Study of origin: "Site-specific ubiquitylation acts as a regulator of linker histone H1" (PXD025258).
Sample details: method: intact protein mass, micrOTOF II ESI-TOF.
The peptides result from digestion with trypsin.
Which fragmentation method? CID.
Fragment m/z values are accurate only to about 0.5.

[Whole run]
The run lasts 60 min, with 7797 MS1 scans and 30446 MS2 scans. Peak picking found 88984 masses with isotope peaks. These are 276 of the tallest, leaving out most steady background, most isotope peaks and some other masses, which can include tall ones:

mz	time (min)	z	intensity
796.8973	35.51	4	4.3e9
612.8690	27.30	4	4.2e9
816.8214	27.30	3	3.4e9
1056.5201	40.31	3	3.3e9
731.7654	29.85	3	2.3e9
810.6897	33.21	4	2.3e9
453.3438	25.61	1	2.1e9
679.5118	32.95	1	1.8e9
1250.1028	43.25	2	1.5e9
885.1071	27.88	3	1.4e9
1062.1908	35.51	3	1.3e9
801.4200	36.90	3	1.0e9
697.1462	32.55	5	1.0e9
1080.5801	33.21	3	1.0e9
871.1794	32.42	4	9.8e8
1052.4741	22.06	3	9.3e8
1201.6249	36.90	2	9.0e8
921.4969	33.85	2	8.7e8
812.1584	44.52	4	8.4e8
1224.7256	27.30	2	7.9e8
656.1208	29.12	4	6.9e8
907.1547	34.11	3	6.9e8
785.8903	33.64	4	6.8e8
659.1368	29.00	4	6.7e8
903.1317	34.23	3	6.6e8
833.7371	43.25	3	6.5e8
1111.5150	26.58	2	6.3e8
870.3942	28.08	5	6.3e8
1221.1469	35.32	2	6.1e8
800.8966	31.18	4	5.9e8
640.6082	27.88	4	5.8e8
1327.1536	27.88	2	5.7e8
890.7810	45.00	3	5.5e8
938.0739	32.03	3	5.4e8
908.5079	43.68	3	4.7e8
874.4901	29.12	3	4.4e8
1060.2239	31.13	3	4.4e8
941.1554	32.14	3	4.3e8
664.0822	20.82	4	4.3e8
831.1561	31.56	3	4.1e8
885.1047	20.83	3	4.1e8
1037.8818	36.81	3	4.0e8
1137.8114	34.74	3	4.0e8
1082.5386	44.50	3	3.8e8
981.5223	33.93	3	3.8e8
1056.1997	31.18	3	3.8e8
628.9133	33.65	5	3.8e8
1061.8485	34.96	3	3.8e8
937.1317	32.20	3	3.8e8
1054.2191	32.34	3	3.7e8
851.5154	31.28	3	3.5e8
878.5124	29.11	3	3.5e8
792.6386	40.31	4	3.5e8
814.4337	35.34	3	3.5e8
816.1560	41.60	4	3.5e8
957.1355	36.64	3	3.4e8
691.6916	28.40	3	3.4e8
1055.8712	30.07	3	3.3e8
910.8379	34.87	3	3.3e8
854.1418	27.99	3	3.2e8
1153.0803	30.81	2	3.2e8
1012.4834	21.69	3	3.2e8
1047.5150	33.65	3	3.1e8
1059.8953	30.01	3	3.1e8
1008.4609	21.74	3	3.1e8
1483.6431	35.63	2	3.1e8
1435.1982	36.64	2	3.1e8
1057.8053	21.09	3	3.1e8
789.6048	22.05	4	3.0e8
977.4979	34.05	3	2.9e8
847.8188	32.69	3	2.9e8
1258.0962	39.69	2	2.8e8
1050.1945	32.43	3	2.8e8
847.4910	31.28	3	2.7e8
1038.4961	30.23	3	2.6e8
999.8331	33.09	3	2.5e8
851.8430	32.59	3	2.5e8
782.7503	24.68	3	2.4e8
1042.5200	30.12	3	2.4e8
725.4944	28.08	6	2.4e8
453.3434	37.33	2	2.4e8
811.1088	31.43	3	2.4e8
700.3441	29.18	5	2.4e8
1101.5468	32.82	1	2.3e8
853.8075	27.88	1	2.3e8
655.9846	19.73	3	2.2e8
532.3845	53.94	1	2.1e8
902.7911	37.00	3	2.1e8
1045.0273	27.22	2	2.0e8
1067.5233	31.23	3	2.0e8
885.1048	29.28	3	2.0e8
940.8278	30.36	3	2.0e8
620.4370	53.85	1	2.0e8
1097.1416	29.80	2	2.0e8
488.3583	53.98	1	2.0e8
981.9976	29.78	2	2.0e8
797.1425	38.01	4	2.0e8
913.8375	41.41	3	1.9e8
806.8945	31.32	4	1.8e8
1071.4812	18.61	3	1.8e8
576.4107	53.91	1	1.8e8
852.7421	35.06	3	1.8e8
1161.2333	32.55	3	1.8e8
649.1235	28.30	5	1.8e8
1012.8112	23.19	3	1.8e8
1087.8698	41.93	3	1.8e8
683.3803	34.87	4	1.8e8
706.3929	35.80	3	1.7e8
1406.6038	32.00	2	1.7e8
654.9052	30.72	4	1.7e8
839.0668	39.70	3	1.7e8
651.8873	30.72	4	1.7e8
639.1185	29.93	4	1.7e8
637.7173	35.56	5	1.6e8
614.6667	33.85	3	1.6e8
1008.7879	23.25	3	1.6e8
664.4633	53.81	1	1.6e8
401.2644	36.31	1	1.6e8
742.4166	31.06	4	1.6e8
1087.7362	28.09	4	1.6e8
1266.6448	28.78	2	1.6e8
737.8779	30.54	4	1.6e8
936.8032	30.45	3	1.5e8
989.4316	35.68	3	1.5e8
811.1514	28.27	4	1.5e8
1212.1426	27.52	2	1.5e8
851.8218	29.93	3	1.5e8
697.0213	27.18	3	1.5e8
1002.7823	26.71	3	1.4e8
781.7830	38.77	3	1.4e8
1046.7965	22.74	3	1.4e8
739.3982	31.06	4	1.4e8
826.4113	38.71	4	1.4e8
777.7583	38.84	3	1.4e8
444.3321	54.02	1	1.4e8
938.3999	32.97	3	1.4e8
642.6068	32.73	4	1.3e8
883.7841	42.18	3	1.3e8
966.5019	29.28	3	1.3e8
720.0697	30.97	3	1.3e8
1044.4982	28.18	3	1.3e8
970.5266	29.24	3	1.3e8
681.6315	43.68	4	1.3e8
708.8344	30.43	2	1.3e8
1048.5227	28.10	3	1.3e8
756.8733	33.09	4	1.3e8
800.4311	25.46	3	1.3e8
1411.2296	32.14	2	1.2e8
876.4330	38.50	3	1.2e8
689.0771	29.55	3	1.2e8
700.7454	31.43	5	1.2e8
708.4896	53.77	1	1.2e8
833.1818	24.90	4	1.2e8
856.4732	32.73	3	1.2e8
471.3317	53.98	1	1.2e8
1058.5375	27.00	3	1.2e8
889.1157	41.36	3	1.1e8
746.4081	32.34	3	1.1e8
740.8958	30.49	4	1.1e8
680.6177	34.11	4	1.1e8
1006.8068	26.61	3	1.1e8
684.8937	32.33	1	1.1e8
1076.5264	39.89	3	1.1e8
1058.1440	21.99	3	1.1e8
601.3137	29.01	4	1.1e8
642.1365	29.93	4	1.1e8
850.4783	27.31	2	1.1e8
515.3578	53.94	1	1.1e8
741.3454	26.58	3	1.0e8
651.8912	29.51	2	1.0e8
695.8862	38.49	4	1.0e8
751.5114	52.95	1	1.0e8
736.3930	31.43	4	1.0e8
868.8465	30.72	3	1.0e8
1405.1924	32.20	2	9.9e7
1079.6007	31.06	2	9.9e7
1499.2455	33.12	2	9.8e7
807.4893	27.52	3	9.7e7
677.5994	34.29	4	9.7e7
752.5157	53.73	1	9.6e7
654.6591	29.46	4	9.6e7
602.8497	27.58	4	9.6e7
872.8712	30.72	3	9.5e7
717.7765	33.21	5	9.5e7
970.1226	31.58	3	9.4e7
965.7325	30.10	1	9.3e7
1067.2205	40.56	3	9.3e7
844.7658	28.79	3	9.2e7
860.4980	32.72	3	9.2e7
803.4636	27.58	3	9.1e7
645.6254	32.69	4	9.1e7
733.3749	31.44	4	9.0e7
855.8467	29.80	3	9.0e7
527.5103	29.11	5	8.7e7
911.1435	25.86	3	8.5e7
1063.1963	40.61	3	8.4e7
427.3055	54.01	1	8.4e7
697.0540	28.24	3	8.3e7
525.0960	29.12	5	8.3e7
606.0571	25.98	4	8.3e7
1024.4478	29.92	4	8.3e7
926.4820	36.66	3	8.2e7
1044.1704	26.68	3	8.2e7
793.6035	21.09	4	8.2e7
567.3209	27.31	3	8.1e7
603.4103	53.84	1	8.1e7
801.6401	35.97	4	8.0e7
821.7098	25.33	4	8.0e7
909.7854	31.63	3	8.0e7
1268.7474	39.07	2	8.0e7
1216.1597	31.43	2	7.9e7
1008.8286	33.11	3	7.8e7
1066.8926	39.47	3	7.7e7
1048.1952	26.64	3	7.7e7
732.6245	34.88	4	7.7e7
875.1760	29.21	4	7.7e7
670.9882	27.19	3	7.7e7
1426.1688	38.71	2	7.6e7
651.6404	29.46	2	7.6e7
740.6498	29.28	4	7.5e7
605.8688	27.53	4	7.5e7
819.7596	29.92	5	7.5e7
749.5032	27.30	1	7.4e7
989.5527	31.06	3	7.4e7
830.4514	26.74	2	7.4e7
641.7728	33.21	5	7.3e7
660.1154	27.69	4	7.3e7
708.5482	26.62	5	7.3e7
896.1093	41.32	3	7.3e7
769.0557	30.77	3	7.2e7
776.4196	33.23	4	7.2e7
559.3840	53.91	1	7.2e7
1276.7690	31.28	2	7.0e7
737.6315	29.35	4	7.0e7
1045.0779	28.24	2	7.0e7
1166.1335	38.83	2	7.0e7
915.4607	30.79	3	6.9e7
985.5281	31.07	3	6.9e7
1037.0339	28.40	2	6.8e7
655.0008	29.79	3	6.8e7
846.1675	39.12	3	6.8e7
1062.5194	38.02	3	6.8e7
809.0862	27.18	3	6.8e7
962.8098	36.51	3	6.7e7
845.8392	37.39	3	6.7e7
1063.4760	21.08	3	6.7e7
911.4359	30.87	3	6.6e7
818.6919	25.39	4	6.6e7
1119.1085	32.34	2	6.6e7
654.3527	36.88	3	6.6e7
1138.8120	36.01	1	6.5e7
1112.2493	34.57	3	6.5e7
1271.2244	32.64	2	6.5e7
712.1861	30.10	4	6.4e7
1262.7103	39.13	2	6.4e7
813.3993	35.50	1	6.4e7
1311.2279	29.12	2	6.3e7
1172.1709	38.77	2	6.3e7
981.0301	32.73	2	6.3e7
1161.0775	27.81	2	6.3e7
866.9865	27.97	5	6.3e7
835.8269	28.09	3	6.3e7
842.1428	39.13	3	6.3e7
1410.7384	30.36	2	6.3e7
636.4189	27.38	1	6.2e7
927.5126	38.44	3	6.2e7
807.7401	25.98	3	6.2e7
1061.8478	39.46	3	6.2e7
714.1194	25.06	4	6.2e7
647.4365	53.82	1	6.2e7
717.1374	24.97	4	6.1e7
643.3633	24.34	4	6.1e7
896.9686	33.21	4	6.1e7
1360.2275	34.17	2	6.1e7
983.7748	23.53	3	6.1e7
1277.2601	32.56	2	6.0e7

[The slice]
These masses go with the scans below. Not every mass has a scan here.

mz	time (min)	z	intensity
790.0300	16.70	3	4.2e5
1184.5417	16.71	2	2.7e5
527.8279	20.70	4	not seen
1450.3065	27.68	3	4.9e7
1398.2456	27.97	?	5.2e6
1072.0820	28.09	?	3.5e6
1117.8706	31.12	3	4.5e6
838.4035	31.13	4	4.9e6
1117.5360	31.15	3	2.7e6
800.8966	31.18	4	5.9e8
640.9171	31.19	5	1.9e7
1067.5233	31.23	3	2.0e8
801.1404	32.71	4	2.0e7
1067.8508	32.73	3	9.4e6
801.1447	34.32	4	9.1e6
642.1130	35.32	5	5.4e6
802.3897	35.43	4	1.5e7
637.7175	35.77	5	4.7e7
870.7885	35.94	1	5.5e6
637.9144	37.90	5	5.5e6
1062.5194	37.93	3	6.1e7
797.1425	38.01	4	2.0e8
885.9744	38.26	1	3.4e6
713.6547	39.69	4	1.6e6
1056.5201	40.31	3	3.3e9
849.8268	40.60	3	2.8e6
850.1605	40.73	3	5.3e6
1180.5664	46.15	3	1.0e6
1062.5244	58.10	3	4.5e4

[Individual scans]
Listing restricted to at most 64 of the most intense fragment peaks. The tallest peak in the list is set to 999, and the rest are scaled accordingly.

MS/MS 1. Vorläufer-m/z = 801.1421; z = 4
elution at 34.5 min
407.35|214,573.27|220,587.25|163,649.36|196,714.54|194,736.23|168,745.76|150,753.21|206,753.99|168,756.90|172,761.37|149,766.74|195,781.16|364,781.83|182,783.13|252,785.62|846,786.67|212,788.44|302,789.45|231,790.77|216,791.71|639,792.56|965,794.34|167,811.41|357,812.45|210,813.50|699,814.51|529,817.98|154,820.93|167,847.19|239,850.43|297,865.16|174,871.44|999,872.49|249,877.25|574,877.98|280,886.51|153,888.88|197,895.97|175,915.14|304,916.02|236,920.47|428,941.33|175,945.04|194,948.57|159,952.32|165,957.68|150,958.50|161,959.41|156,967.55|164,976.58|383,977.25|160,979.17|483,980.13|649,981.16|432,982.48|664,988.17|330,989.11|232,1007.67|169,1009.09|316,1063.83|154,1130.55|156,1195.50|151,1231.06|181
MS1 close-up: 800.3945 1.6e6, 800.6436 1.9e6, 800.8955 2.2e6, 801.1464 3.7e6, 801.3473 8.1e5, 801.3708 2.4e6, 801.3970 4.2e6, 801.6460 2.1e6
Peptide call: C(+57.02)PADEPLAIM(+15.99)KPEIVFFGEN(+0.98)LPEQFHR
Confidence: 0.50
Close rivals: C(+57.02)PADEPLAIM(+15.99)KPEIVFFGENLPEQFHR selected as M+1 [0.15]; C(+57.02)PADEPLAIM(+15.99)KPEIVFFGENLPEQ(+0.98)FHR [0.05]
Fragment ions under the best match: y6 = 813.50 | y25^3 = 982.48 | b14^2 = 791.71 | y22^3 = 877.25 | b17-H2O^2 = 979.17 | y23^3 = 920.47 | b17^2 = 988.17 | b5 = 573.27 | y6^2 = 407.35 | b18-H2O^2 = 1007.67 | b9 = 967.55 | y4 = 587.25 | b21^2 = 1195.50 | y12^2 = 761.37

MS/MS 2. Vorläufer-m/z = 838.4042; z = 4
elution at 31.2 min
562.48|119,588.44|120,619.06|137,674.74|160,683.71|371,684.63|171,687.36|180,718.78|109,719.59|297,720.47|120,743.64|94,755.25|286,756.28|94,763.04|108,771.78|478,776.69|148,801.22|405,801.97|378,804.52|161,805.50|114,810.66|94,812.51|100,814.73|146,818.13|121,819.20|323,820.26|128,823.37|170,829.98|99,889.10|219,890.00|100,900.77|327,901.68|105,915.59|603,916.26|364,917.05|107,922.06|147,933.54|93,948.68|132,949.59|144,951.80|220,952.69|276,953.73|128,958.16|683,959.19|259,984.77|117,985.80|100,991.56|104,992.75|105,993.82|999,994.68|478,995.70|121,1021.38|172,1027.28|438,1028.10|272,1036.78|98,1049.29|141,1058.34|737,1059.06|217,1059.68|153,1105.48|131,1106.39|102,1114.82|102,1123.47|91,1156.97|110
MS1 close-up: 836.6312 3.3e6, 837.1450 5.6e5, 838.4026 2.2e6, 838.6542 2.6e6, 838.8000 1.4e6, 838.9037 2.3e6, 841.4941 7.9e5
Peptide call: ELAEHNGAEGDLEADYQAASDHLNLVQTALR
Confidence: 0.99
Close rivals: n/a
Fragment ions: y18^2 = 993.82 | y19^2 = 1058.34 | y17^2 = 958.16 | y22^3 = 801.22 | b13^2 = 683.71 | y16^2 = 900.77 | y15^2 = 819.20 | y6 = 687.36 | b8-H2O = 804.52 | b15^2 = 776.69 | b17^2 or b26^3 = 922.06 | b12^2 = 619.06 | y5 = 588.44 | b11^2 or b5-H2O = 562.48 | b10-NH3 = 991.56 | y20^2 = 1114.82 | b20^2 = 1036.78 | b9-H2O = 933.54 | b11 = 1123.47

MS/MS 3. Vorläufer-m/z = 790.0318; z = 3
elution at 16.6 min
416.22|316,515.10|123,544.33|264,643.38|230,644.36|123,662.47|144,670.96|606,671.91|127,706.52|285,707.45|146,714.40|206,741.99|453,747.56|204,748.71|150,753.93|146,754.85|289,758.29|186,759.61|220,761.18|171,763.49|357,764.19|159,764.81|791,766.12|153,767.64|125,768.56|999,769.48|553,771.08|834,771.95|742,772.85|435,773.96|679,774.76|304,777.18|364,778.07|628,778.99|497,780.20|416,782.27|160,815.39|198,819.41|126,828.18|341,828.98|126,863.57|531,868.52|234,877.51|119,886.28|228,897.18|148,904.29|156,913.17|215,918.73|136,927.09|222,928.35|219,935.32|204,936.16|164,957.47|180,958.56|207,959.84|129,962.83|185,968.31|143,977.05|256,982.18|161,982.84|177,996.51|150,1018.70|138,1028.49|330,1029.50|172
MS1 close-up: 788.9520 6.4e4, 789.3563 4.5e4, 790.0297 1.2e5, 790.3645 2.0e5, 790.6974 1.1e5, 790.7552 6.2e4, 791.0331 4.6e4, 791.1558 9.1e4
Peptide call: GEQEAQATAAAGEGDNGPGLQGPSR
Confidence: 0.99
Close rivals: n/a
Fragment ions: y14^2 = 670.96 | y19^2 = 863.57 | y16^2 = 741.99 | y18^2 or b18^2 = 828.18 | b11 = 1028.49 | y4 = 416.22 | y15^2 = 706.52 | y5 = 544.33 | b21^2 = 977.05 | y9 = 868.52 | b6 = 643.38 | b20^2 = 913.17 | y7 = 714.40 | b8 = 815.39 | b10 = 957.47 | b11 isotope = 1029.50 | b6 isotope = 644.36

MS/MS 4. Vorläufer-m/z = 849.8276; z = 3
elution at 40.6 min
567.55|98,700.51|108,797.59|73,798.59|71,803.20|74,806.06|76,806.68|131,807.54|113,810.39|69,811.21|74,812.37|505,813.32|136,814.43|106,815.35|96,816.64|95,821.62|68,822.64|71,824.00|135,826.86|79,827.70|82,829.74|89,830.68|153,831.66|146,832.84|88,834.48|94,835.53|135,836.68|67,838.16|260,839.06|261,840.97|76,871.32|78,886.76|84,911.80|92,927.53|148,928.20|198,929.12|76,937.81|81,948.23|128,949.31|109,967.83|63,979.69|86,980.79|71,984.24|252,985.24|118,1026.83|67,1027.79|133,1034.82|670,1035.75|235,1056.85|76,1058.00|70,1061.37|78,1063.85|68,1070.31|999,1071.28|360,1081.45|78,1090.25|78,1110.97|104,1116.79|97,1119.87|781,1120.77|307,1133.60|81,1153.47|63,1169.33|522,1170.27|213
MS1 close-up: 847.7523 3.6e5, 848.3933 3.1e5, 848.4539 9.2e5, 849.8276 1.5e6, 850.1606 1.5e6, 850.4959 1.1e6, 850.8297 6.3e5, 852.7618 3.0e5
Peptide call: LPVVATLNELSEEALIQILKEPK
Confidence: 0.90
Close rivals: n/a
Fragment ions: y19^2 = 1070.31 | y20^2 = 1119.87 | y18^2 = 1034.82 | y21^2 = 1169.33 | y22^3 = 812.37 | b16-H2O^2 = 838.16 | y17^2 = 984.24 | y16^2 = 927.53 | y14^2 = 806.06

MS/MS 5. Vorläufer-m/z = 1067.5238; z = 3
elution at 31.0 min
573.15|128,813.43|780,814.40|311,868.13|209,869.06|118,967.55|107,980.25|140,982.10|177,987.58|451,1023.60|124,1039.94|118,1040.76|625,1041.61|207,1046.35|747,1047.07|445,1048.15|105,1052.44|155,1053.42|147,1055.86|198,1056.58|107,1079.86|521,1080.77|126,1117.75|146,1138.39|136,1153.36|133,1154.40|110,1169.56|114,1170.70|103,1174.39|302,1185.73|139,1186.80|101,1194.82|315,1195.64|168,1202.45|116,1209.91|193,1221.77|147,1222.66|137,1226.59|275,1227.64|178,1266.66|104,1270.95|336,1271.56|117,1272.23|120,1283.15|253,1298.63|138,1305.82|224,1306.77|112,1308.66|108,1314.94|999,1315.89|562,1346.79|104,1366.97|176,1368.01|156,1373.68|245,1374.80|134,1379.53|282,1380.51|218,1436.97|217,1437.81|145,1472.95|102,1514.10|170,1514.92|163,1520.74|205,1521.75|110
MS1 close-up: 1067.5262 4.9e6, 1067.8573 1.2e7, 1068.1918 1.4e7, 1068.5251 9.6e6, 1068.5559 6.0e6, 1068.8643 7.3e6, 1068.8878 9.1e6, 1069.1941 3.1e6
Peptide call: C(+57.02)PADEPLAIM(+15.99)KPEIVFFGENLPEQFHR
Confidence: 0.98
Close rivals: n/a
Fragment ions: y22^2 = 1314.94 | y6 = 813.43 | b21^2 = 1194.82 | y6 isotope = 814.40 | y19^2 = 1174.39 | y23^2 = 1379.53 | y10 = 1226.59 | y11 = 1373.68 | y24^2 = 1436.97 | y12 = 1520.74 | y20^2 = 1209.91 | y10 isotope = 1227.64 | y18^2 = 1117.75 | y16^2 = 980.25 | b21-H2O^2 = 1185.73 | b23-H2O^2 = 1298.63 | b20^2 = 1138.39 | y11 isotope = 1374.80 | b5 = 573.15 | y9 = 1169.56 | y12 isotope = 1521.75 | b9 = 967.55 | y21^2 = 1266.66 | y9 isotope = 1170.70

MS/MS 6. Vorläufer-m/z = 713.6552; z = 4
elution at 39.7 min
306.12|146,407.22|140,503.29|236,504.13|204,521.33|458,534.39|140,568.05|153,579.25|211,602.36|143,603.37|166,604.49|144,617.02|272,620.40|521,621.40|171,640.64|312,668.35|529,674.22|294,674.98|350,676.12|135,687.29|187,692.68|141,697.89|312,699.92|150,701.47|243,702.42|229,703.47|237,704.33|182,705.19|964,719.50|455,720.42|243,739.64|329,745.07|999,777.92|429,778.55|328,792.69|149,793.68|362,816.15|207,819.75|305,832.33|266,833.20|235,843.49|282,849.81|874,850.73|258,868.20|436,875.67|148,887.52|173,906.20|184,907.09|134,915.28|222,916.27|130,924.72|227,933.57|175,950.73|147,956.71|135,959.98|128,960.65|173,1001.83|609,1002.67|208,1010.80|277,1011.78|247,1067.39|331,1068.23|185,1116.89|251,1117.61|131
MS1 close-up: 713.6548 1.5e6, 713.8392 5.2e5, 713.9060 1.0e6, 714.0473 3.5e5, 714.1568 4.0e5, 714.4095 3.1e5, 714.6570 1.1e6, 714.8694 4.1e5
Peptide call: KAGKPLLIIAEDVEGEALATLVVNTMR
Confidence: 0.99
Close rivals: n/a
Fragment ions: b22^3 = 745.07 | b25^3 = 849.81 | b20-H2O^2 = 1001.83 | y5 = 620.40 | y4 = 521.33 | y6 = 719.50 | b17^2 = 868.20 | b23^3 = 777.92 | b13^2 = 674.98 | b21^2 = 1067.39 | b14^2 = 739.64 | b19^3 = 640.64 | b20^2 = 1010.80 | b22^2 or b11-H2O = 1116.89 | y6 isotope = 720.42 | y6-H2O = 701.47 | b24^3 = 816.15 | y8 = 933.57 | y5 isotope = 621.40 | y5-NH3 = 603.37 | b11^2 = 568.05 | y2 = 306.12 | y5-H2O = 602.36 | y3 = 407.22 | y10 = 1117.61 | b19^2 or y18^2 = 959.98

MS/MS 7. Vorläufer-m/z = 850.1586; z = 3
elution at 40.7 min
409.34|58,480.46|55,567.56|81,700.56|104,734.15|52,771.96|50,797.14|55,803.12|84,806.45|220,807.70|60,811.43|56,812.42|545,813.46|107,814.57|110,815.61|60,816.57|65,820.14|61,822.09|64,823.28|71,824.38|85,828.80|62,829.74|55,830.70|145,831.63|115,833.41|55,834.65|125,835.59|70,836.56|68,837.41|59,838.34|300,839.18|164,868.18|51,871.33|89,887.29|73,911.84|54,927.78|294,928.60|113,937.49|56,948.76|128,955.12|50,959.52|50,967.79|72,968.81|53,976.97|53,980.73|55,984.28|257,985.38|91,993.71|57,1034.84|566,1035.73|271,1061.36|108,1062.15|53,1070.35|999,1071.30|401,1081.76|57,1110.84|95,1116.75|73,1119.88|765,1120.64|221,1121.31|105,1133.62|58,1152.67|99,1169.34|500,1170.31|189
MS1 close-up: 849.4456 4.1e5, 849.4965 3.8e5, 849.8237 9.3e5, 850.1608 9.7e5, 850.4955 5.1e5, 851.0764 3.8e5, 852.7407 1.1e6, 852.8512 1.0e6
Peptide call: LPVVATLNELSEEALIQILKEPK selected as M+1
Confidence: 0.85
Close rivals: n/a
Fragment ions: y19^2 = 1070.35 | y20^2 = 1119.88 | y18^2 = 1034.84 | y22^3 = 812.42 | y21^2 = 1169.34 | y16^2 = 927.78 | y17^2 = 984.28 | y14^2 or y22-H2O^3 = 806.45 | y10 or b21^2 = 1152.67 | y20-H2O^2 = 1110.84 | b18^2 = 967.79 | b4 = 409.34 | y9 = 1081.76 | b9 = 937.49 | b5 = 480.46

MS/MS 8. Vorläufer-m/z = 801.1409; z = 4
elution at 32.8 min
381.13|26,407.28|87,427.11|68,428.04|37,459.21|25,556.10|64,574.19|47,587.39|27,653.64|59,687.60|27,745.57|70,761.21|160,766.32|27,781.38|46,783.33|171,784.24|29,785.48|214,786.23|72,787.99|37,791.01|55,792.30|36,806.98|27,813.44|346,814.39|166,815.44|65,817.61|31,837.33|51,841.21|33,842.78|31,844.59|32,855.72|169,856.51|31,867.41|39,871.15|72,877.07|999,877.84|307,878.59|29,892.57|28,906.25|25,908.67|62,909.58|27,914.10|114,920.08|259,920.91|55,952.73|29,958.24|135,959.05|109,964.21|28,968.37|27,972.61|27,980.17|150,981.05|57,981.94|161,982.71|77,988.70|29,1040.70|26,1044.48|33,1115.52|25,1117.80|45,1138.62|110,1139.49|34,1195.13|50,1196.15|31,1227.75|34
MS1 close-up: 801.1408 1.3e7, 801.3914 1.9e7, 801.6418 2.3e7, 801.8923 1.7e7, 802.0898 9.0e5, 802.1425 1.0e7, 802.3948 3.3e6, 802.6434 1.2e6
Peptide call: not identified

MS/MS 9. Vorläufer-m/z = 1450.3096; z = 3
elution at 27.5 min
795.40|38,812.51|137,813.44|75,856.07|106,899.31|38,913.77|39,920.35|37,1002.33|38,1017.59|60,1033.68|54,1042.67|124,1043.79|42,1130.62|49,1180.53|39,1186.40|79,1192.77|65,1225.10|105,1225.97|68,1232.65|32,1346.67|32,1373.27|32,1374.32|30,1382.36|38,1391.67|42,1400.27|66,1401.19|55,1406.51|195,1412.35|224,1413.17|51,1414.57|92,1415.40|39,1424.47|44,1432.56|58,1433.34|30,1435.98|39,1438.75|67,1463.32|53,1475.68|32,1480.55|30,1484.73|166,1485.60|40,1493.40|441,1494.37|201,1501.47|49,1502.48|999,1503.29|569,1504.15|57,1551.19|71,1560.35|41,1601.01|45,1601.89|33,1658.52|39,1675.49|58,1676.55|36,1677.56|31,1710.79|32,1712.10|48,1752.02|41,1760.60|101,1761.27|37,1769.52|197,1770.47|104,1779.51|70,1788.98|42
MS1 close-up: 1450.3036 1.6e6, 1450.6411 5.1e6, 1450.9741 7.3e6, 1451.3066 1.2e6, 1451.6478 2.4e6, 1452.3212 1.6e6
Peptide call: DNLLFGDEIITN(+0.98)GFHSC(+57.02)ESDEEDRASHASSSDWTPRPR
Confidence: 0.80
Close rivals: n/a
Fragment ions: y26^2 = 1502.48 | y26-H2O^2 = 1493.40 | y37^3 = 1412.35 | b32^2 = 1769.52 | y6 = 812.51 | y18^2 = 1042.67 | y15^2 = 856.07 | b32-H2O^2 = 1760.60 | y6 isotope = 813.44 | y24^2 = 1400.27 | b9 = 1017.59 | b10 = 1130.62 | b12 = 1346.67 | y15 = 1710.79

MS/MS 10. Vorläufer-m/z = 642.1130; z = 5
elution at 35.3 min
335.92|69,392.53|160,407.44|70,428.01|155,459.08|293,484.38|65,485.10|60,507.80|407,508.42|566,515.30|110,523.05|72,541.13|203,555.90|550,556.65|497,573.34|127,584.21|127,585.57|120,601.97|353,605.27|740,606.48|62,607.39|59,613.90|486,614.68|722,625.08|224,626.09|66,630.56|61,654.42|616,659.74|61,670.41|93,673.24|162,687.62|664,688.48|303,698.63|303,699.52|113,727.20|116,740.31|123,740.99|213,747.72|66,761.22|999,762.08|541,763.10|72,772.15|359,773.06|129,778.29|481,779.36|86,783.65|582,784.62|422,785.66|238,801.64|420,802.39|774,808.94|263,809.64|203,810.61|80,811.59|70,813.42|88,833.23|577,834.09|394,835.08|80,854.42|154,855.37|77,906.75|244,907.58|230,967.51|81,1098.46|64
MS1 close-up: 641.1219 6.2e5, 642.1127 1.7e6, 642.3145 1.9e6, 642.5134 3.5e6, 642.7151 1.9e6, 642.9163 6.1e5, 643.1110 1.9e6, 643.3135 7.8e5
Peptide call: no peptide assigned

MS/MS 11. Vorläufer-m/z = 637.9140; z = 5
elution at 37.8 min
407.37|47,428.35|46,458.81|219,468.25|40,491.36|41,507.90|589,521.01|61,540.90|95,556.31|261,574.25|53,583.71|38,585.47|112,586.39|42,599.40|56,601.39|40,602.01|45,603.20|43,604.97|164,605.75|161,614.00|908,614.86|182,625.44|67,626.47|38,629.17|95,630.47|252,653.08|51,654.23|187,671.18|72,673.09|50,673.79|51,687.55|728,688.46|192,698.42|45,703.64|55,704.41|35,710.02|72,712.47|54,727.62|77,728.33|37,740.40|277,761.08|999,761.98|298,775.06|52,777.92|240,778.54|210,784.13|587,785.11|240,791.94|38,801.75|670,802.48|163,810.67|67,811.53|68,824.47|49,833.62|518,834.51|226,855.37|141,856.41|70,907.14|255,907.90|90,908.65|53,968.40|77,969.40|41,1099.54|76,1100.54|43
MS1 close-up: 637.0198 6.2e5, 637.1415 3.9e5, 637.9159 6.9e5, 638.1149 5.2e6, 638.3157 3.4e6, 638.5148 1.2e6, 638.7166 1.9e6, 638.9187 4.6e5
Peptide call: unknown

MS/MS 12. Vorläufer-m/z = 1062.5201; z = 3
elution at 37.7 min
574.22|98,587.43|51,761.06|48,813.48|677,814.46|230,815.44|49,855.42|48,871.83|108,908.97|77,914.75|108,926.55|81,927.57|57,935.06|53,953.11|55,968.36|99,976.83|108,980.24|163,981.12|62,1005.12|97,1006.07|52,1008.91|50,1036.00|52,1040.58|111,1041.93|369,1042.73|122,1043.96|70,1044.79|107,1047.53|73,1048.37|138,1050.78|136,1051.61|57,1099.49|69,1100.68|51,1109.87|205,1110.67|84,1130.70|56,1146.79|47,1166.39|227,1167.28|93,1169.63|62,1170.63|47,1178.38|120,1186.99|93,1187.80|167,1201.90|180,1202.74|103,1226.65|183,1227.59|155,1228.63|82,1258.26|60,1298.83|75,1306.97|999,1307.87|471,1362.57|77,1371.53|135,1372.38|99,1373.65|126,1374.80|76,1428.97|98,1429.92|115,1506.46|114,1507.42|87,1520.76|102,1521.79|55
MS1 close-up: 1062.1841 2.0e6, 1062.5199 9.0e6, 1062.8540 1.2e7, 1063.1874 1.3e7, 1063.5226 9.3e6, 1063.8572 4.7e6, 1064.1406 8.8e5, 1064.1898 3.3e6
Peptide call: unknown

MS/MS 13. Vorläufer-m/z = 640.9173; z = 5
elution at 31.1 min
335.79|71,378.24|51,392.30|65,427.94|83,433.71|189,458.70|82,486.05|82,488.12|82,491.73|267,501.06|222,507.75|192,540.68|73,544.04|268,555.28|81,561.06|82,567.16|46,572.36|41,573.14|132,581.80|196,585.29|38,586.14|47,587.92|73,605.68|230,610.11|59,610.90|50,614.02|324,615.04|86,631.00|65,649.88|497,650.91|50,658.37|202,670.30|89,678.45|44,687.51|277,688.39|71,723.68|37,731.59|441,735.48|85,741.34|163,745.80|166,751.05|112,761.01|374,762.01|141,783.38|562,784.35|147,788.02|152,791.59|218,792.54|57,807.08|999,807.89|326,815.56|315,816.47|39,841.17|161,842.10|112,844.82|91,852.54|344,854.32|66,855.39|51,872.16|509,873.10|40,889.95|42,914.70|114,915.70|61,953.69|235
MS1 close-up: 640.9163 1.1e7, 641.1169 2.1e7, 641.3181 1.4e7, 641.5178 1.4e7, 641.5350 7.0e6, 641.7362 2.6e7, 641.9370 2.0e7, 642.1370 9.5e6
Peptide call: C(+57.02)PADEPLAIM(+15.99)KPEIVFFGENLPEQFHR
Confidence: 0.90
Close rivals: n/a
Fragment ions: y20^3 = 807.08 | b7 = 783.38 | y12^2 = 761.01 | y10^2 = 614.02 | y11^2 = 687.51 | b14^2 = 791.59 | b15^2 = 841.17 | b7 isotope = 784.35 | b5 = 573.14 | b16^2 = 914.70 | b6 or b12^2 = 670.30 | b5-H2O = 555.28 | b8 = 854.32 | y9^2 = 585.29

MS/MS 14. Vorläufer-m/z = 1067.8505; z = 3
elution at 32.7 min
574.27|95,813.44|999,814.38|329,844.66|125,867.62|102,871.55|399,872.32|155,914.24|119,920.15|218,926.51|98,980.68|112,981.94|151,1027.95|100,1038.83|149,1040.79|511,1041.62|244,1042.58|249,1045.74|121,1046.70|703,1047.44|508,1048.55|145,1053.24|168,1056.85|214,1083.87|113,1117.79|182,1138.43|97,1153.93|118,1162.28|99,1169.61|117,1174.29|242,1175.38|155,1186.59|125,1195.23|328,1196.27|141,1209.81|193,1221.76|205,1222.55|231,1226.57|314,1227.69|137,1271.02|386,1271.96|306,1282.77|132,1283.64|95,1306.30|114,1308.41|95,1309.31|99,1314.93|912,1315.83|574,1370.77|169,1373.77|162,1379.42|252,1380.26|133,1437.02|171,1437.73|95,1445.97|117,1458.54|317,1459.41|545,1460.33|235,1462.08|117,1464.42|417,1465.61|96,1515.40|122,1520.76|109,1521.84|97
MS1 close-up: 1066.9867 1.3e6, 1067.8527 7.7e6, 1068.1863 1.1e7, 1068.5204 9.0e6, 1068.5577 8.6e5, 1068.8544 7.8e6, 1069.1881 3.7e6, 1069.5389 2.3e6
Peptide call: C(+57.02)PADEPLAIM(+15.99)KPEIVFFGEN(+0.98)LPEQFHR
Confidence: 0.25
Close rivals: n/a
Fragment ions: y6 = 813.44 | y22^2 = 1314.93 | y6 isotope = 814.38 | b21^2 = 1195.23 | b25^2 = 1445.97 | y16^2 = 980.68 | y14^2 = 867.62 | y7 = 926.51 | b20^2 = 1138.43 | b23^2 = 1308.41

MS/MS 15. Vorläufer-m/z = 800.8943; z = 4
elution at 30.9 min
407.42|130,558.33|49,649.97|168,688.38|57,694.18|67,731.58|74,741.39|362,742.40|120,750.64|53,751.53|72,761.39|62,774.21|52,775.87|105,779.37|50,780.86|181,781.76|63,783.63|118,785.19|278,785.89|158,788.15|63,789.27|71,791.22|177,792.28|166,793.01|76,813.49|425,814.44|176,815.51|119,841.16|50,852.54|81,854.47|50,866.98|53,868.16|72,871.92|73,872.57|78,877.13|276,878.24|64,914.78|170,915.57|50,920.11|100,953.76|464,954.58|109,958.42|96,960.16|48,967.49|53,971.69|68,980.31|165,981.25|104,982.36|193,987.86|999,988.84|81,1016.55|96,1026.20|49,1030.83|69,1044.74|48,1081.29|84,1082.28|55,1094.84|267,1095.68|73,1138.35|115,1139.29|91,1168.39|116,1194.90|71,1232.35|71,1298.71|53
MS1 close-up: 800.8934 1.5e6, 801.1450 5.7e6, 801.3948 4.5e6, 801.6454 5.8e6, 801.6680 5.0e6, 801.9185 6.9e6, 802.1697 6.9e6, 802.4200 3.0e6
Same neutral mass as scan 5, in a different charge state and at about the same time. The peaks in common include scan 5's b9, b20^2, y6 and y16^2.
Peptide call: C(+57.02)PADEPLAIM(+15.99)KPEIVFFGENLPEQFHR
Confidence: 0.98
Close rivals: n/a
Fragment ions: b17^2 = 987.86 | y6 = 813.49 | y22^3 = 877.13 | b14^2 = 791.22 | y6 isotope = 814.44 | b16^2 = 914.78 | y16^2 = 980.31 | y6^2 = 407.42 | b20^2 = 1138.35 | y23^3 = 920.11 | y24^3 = 958.42 | b18^2 = 1016.55 | b19^2 = 1081.29 | b9 = 967.49 | y14^2 = 866.98 | b8 = 854.47 | b15^2 = 841.16

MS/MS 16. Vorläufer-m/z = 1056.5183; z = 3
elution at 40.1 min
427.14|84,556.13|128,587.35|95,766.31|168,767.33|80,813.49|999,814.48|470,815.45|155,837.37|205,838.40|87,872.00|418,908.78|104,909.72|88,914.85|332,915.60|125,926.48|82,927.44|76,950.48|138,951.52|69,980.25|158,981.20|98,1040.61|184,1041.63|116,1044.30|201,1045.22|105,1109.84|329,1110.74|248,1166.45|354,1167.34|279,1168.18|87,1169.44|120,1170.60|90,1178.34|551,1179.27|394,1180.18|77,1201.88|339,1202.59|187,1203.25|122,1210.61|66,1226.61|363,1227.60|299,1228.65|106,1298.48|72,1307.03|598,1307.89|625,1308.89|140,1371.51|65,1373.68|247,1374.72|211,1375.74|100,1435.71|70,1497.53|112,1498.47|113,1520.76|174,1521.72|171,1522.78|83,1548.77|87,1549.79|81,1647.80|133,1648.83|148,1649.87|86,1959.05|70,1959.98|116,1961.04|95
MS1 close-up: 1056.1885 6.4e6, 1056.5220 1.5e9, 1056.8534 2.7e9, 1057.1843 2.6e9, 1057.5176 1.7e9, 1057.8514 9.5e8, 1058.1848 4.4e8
Relative to scan 5, this peptide measures about 33.02 Da lighter. Recurring here: that scan's y6, y10, y11, y12 and y16^2. Shifted by that mass, divided by the ion's charge: that scan's b21^2 to 1178.34.
Peptide call: C(+39.99)PADEPLAIMKPEIVFFGENLPEQFHR
Confidence: 0.70
Close rivals: n/a
Fragment ions: y6 = 813.49 | y22^2 = 1307.03 | b21^2 = 1178.34 | y6 isotope = 814.48 | y10 = 1226.61 | y19^2 = 1166.45 | y20^2 = 1201.88 | y23^3 = 914.85 | y18^2 = 1109.84 | y10 isotope = 1227.60 | y11 = 1373.68 | y11 isotope = 1374.72 | b8 = 837.37 | y17^2 = 1044.30 | y8 = 1040.61 | y12 = 1520.76 | y12 isotope = 1521.72 | b7 = 766.31 | y16^2 = 980.25 | b15 isotope = 1648.83 | b9 = 950.48 | b15 = 1647.80 | b5 = 556.13 | y8 isotope = 1041.63 | b26^2 = 1497.53 | y4 = 587.35 | b8 isotope = 838.40 | b14 = 1548.77 | b4 = 427.14 | y7 = 926.48 | b14 isotope = 1549.79 | b7 isotope = 767.33 | y22-NH3^2 = 1298.48 | y16 = 1959.05 | b13 = 1435.71 | b9 isotope = 951.52 | y23^2 = 1371.51

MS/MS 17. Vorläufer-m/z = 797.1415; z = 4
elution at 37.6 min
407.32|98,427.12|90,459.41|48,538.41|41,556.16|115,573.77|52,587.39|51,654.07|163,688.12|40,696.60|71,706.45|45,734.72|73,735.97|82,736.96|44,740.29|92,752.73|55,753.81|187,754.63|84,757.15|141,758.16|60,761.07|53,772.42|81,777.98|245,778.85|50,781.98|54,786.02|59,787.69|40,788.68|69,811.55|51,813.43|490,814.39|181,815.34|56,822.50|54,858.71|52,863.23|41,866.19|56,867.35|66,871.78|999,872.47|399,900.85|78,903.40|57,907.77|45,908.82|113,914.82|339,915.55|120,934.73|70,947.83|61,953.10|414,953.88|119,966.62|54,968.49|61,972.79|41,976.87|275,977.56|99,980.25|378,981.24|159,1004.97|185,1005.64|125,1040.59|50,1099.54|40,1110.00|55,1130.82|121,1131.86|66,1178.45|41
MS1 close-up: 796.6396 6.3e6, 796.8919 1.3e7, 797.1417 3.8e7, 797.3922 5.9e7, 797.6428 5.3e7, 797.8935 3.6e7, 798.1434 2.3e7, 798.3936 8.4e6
Peptide call: not identified

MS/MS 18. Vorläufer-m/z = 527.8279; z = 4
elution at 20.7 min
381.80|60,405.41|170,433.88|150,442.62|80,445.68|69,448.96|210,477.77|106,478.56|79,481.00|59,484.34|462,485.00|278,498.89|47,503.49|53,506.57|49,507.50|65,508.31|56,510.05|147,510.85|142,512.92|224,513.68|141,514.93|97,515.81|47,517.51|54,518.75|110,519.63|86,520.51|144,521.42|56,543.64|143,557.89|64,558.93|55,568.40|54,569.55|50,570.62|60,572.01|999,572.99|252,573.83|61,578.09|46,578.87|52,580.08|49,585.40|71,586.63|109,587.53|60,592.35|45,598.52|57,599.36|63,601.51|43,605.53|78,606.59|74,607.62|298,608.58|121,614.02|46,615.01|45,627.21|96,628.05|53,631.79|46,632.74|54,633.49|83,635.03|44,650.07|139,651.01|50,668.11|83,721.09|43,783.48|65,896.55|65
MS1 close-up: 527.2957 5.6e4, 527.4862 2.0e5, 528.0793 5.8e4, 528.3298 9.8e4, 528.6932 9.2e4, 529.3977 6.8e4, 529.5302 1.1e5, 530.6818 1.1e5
Peptide call: KPFLLLAIKSLTPHFARR
Confidence: 0.30
Close rivals: n/a
Fragment ions: b9^2 = 512.92 | b8^2 = 448.96 | b8 = 896.55 | b5 = 599.36

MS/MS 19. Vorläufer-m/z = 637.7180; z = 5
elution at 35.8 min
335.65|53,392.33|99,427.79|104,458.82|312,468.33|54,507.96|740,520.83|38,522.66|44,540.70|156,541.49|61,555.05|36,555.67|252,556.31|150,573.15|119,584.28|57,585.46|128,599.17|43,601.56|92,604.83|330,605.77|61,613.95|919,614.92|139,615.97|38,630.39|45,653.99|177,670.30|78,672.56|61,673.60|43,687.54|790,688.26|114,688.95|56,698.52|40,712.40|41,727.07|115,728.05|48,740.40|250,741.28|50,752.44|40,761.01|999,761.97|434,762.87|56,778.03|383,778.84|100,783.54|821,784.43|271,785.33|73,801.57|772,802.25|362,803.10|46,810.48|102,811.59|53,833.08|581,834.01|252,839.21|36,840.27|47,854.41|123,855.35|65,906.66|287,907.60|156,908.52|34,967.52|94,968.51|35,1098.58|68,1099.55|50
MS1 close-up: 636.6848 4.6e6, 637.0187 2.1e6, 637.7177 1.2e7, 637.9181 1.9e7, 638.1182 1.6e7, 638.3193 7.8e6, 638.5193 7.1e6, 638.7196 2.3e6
Relative to scan 15, the neutral mass is about 15.99 Da lighter. Shared peaks include that scan's b8 and b9. Moved by the same mass, divided by the ion's charge: that scan's b14^2 to 783.54, b15^2 to 833.08, b16^2 to 906.66.
Peptide call: C(+57.02)PADEPLAIMKPEIVFFGENLPEQFHR
Confidence: 0.99
Close rivals: n/a
Fragment ions: y12^2 = 761.01 | b11^2 or y10^2 = 613.95 | b14^2 = 783.54 | y11^2 = 687.54 | y20^3 or y13-H2O^2 = 801.57 | b15^2 = 833.08 | y19^3 = 778.03 | b16^2 = 906.66 | y18^3 = 740.40 | y9^2 = 585.46 | b8 = 854.41 | b5 = 573.15 | b13^2 = 727.07 | b8^2 = 427.79 | y13^2 = 810.48 | b7^2 = 392.33 | b9 = 967.52 | b6 = 670.30 | b10 = 1098.58 | b8 isotope = 855.35 | b10 isotope = 1099.55 | y8^2 = 520.83 | b9 isotope = 968.51

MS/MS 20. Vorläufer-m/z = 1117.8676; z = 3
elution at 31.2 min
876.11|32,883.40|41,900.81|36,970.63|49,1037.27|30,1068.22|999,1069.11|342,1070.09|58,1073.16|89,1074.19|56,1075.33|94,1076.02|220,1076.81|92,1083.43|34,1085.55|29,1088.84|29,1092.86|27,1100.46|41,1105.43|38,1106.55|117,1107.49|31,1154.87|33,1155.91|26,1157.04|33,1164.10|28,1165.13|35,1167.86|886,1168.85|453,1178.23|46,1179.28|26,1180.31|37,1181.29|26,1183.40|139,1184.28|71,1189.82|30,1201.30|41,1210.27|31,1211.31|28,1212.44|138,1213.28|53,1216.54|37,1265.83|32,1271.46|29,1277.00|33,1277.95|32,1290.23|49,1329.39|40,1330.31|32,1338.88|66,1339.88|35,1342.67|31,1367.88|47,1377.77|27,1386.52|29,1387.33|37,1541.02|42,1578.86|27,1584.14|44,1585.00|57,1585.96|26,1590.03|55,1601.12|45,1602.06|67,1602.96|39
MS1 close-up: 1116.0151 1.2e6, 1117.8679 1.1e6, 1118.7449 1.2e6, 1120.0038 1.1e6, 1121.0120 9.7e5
Peptide call: ELAEHNGAEGDLEADYQAASDHLN(+0.98)LVQTALR
Confidence: 0.15
Close rivals: ELAEHNGAEGDLEADYQAASDHLNLVQTALR selected as M+1 [0.15]; ELAEHNGAEGDLEADYQAASDHLNLVQ(+0.98)TALR [0.05]; ELAEHNGAEGDLEADYQ(+0.98)AASDHLNLVQTALR [0.05]
Fragment ions under the best match: y30^3 = 1075.33 | y12 = 1367.88

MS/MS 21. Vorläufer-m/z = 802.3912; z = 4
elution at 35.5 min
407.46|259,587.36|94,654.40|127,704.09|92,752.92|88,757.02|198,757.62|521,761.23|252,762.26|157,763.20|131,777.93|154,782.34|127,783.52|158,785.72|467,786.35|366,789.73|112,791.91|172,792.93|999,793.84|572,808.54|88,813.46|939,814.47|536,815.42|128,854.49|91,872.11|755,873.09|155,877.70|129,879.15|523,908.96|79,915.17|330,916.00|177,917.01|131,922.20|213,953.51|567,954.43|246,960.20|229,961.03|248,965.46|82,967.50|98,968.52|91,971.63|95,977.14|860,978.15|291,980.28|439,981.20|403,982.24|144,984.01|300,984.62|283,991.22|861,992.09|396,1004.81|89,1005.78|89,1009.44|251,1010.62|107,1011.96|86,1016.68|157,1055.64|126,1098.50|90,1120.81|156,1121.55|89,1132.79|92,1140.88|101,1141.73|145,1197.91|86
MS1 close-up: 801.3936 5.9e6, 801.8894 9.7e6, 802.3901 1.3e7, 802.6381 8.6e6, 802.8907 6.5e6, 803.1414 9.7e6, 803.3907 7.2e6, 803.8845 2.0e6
Relative to scan 19, the neutral mass is about 21.98 Da heavier. Recurring here: scan 19's b8, b9 and b10.
Peptide call: C(+57.02)PADEPLAIMKPEIVFFGENLPEQFHR + a sodium ion in place of a proton (+21.982 Da) (site open)
Confidence: 0.90
Close rivals: n/a
Fragment ions: y6 = 813.46 | y16^2 or b17^2 = 991.22 | y6 isotope = 814.47 | y22^3 = 879.15 | y25^3 = 984.01 | b7 = 783.52 | y18^2 = 1120.81 | b9 = 967.50 | y4 = 587.36 | b8 = 854.49 | b10 = 1098.50 | b21^2 = 1197.91

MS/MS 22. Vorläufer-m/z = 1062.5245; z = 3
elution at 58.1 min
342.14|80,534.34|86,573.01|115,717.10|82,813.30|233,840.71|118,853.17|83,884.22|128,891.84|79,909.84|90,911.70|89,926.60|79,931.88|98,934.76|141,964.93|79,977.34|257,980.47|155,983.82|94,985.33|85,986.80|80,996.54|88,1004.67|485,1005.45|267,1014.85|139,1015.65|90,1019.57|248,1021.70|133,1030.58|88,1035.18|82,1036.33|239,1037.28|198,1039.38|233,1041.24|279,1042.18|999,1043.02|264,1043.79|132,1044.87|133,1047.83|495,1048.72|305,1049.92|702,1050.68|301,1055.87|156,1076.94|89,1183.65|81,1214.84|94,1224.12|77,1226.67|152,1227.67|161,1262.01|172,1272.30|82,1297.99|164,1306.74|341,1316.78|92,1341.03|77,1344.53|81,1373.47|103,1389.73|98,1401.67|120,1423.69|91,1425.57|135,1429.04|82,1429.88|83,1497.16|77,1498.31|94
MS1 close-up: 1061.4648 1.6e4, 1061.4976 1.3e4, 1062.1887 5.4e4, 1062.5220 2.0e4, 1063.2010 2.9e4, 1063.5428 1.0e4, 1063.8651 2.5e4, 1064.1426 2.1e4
Peptide call: C(+57.02)PADEPLAIMKPEIVFFGENLPEQFHR selected as M+1
Confidence: 0.25
Close rivals: n/a
Fragment ions: y22^2 = 1306.74 | y6 = 813.30 | y16^2 or b17^2 = 980.47 | y10 or b11 = 1226.67 | y11 = 1373.47 | y15^2 = 931.88 | y7 = 926.60

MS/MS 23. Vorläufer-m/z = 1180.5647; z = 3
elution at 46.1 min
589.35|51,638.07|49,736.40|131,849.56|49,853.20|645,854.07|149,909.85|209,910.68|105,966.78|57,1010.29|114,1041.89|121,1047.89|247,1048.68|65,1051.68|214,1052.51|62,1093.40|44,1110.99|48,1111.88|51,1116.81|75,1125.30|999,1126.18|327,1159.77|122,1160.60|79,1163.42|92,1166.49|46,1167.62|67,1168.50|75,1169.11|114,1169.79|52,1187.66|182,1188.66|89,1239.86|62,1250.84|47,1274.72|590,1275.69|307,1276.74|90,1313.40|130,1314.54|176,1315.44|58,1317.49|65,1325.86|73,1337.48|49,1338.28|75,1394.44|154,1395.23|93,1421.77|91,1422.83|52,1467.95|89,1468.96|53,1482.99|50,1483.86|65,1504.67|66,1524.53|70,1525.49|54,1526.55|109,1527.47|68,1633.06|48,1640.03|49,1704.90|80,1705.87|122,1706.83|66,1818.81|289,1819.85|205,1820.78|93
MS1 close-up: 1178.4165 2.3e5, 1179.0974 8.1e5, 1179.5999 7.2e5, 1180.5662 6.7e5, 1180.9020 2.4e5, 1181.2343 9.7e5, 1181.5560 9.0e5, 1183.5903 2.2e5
Peptide call: NM(+15.99)PESPEIFEQAMSNLPDAFSPQLLFLDADR selected as M+1
Confidence: 0.40
Close rivals: N(+0.98)M(+15.99)PESPEIFEQAMSNLPDAFSPQLLFLDADR [0.20]; NM(+15.99)PESPEIFEQ(+0.98)AMSNLPDAFSPQLLFLDADR [0.15]; NM(+15.99)PESPEIFEQAMSN(+0.98)LPDAFSPQLLFLDADR [0.15]
Fragment ions under the best match: y15^2 = 853.20 | y11 = 1274.72 | y11 isotope = 1275.69 | y16^2 = 909.85 | y10 = 1187.66 | y6 = 736.40 | y23^2 = 1313.40 | y18^2 = 1010.29 | y27^2 = 1526.55 | y12 = 1421.77 | y10 isotope = 1188.66 | y15 = 1704.90 | b21-H2O^2 = 1167.62 | y22^2 = 1239.86 | y10-H2O = 1169.79 | y12 isotope = 1422.83 | y5 = 589.35 | y26^2 = 1482.99 | y11^2 = 638.07 | y7 = 849.56 | y20^2 = 1110.99

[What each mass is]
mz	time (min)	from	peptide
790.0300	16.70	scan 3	GEQEAQATAAAGEGDNGPGLQGPSR
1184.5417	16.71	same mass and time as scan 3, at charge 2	GEQEAQATAAAGEGDNGPGLQGPSR
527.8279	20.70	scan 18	KPFLLLAIKSLTPHFARR (only a guess)
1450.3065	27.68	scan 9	DNLLFGDEIITN(+0.98)GFHSC(+57.02)ESDEEDRASHASSSDWTPRPR (uncertain)
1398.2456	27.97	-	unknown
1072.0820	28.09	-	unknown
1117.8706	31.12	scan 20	ELAEHNGAEGDLEADYQAASDHLN(+0.98)LVQTALR (only a guess)
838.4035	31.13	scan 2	ELAEHNGAEGDLEADYQAASDHLNLVQTALR
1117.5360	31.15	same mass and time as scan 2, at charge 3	ELAEHNGAEGDLEADYQAASDHLNLVQTALR
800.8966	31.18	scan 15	C(+57.02)PADEPLAIM(+15.99)KPEIVFFGENLPEQFHR
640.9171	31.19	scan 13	C(+57.02)PADEPLAIM(+15.99)KPEIVFFGENLPEQFHR
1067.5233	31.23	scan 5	C(+57.02)PADEPLAIM(+15.99)KPEIVFFGENLPEQFHR
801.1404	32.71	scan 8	unknown
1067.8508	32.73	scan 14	C(+57.02)PADEPLAIM(+15.99)KPEIVFFGEN(+0.98)LPEQFHR (only a guess)
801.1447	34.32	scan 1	C(+57.02)PADEPLAIM(+15.99)KPEIVFFGEN(+0.98)LPEQFHR (only a guess)
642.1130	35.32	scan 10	unknown
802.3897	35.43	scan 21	C(+57.02)PADEPLAIMKPEIVFFGENLPEQFHR with a sodium ion in place of a proton (+21.982 Da); the site is not settled
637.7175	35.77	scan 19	C(+57.02)PADEPLAIMKPEIVFFGENLPEQFHR
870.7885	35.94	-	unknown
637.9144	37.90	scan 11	unknown
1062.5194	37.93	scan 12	unknown
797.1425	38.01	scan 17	unknown
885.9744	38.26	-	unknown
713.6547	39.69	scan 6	KAGKPLLIIAEDVEGEALATLVVNTMR
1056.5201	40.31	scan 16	C(+39.99)PADEPLAIMKPEIVFFGENLPEQFHR (uncertain)
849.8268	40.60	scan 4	LPVVATLNELSEEALIQILKEPK
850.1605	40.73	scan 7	LPVVATLNELSEEALIQILKEPK selected as M+1
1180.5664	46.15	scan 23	NM(+15.99)PESPEIFEQAMSNLPDAFSPQLLFLDADR selected as M+1 (uncertain)
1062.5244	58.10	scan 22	C(+57.02)PADEPLAIMKPEIVFFGENLPEQFHR selected as M+1 (only a guess)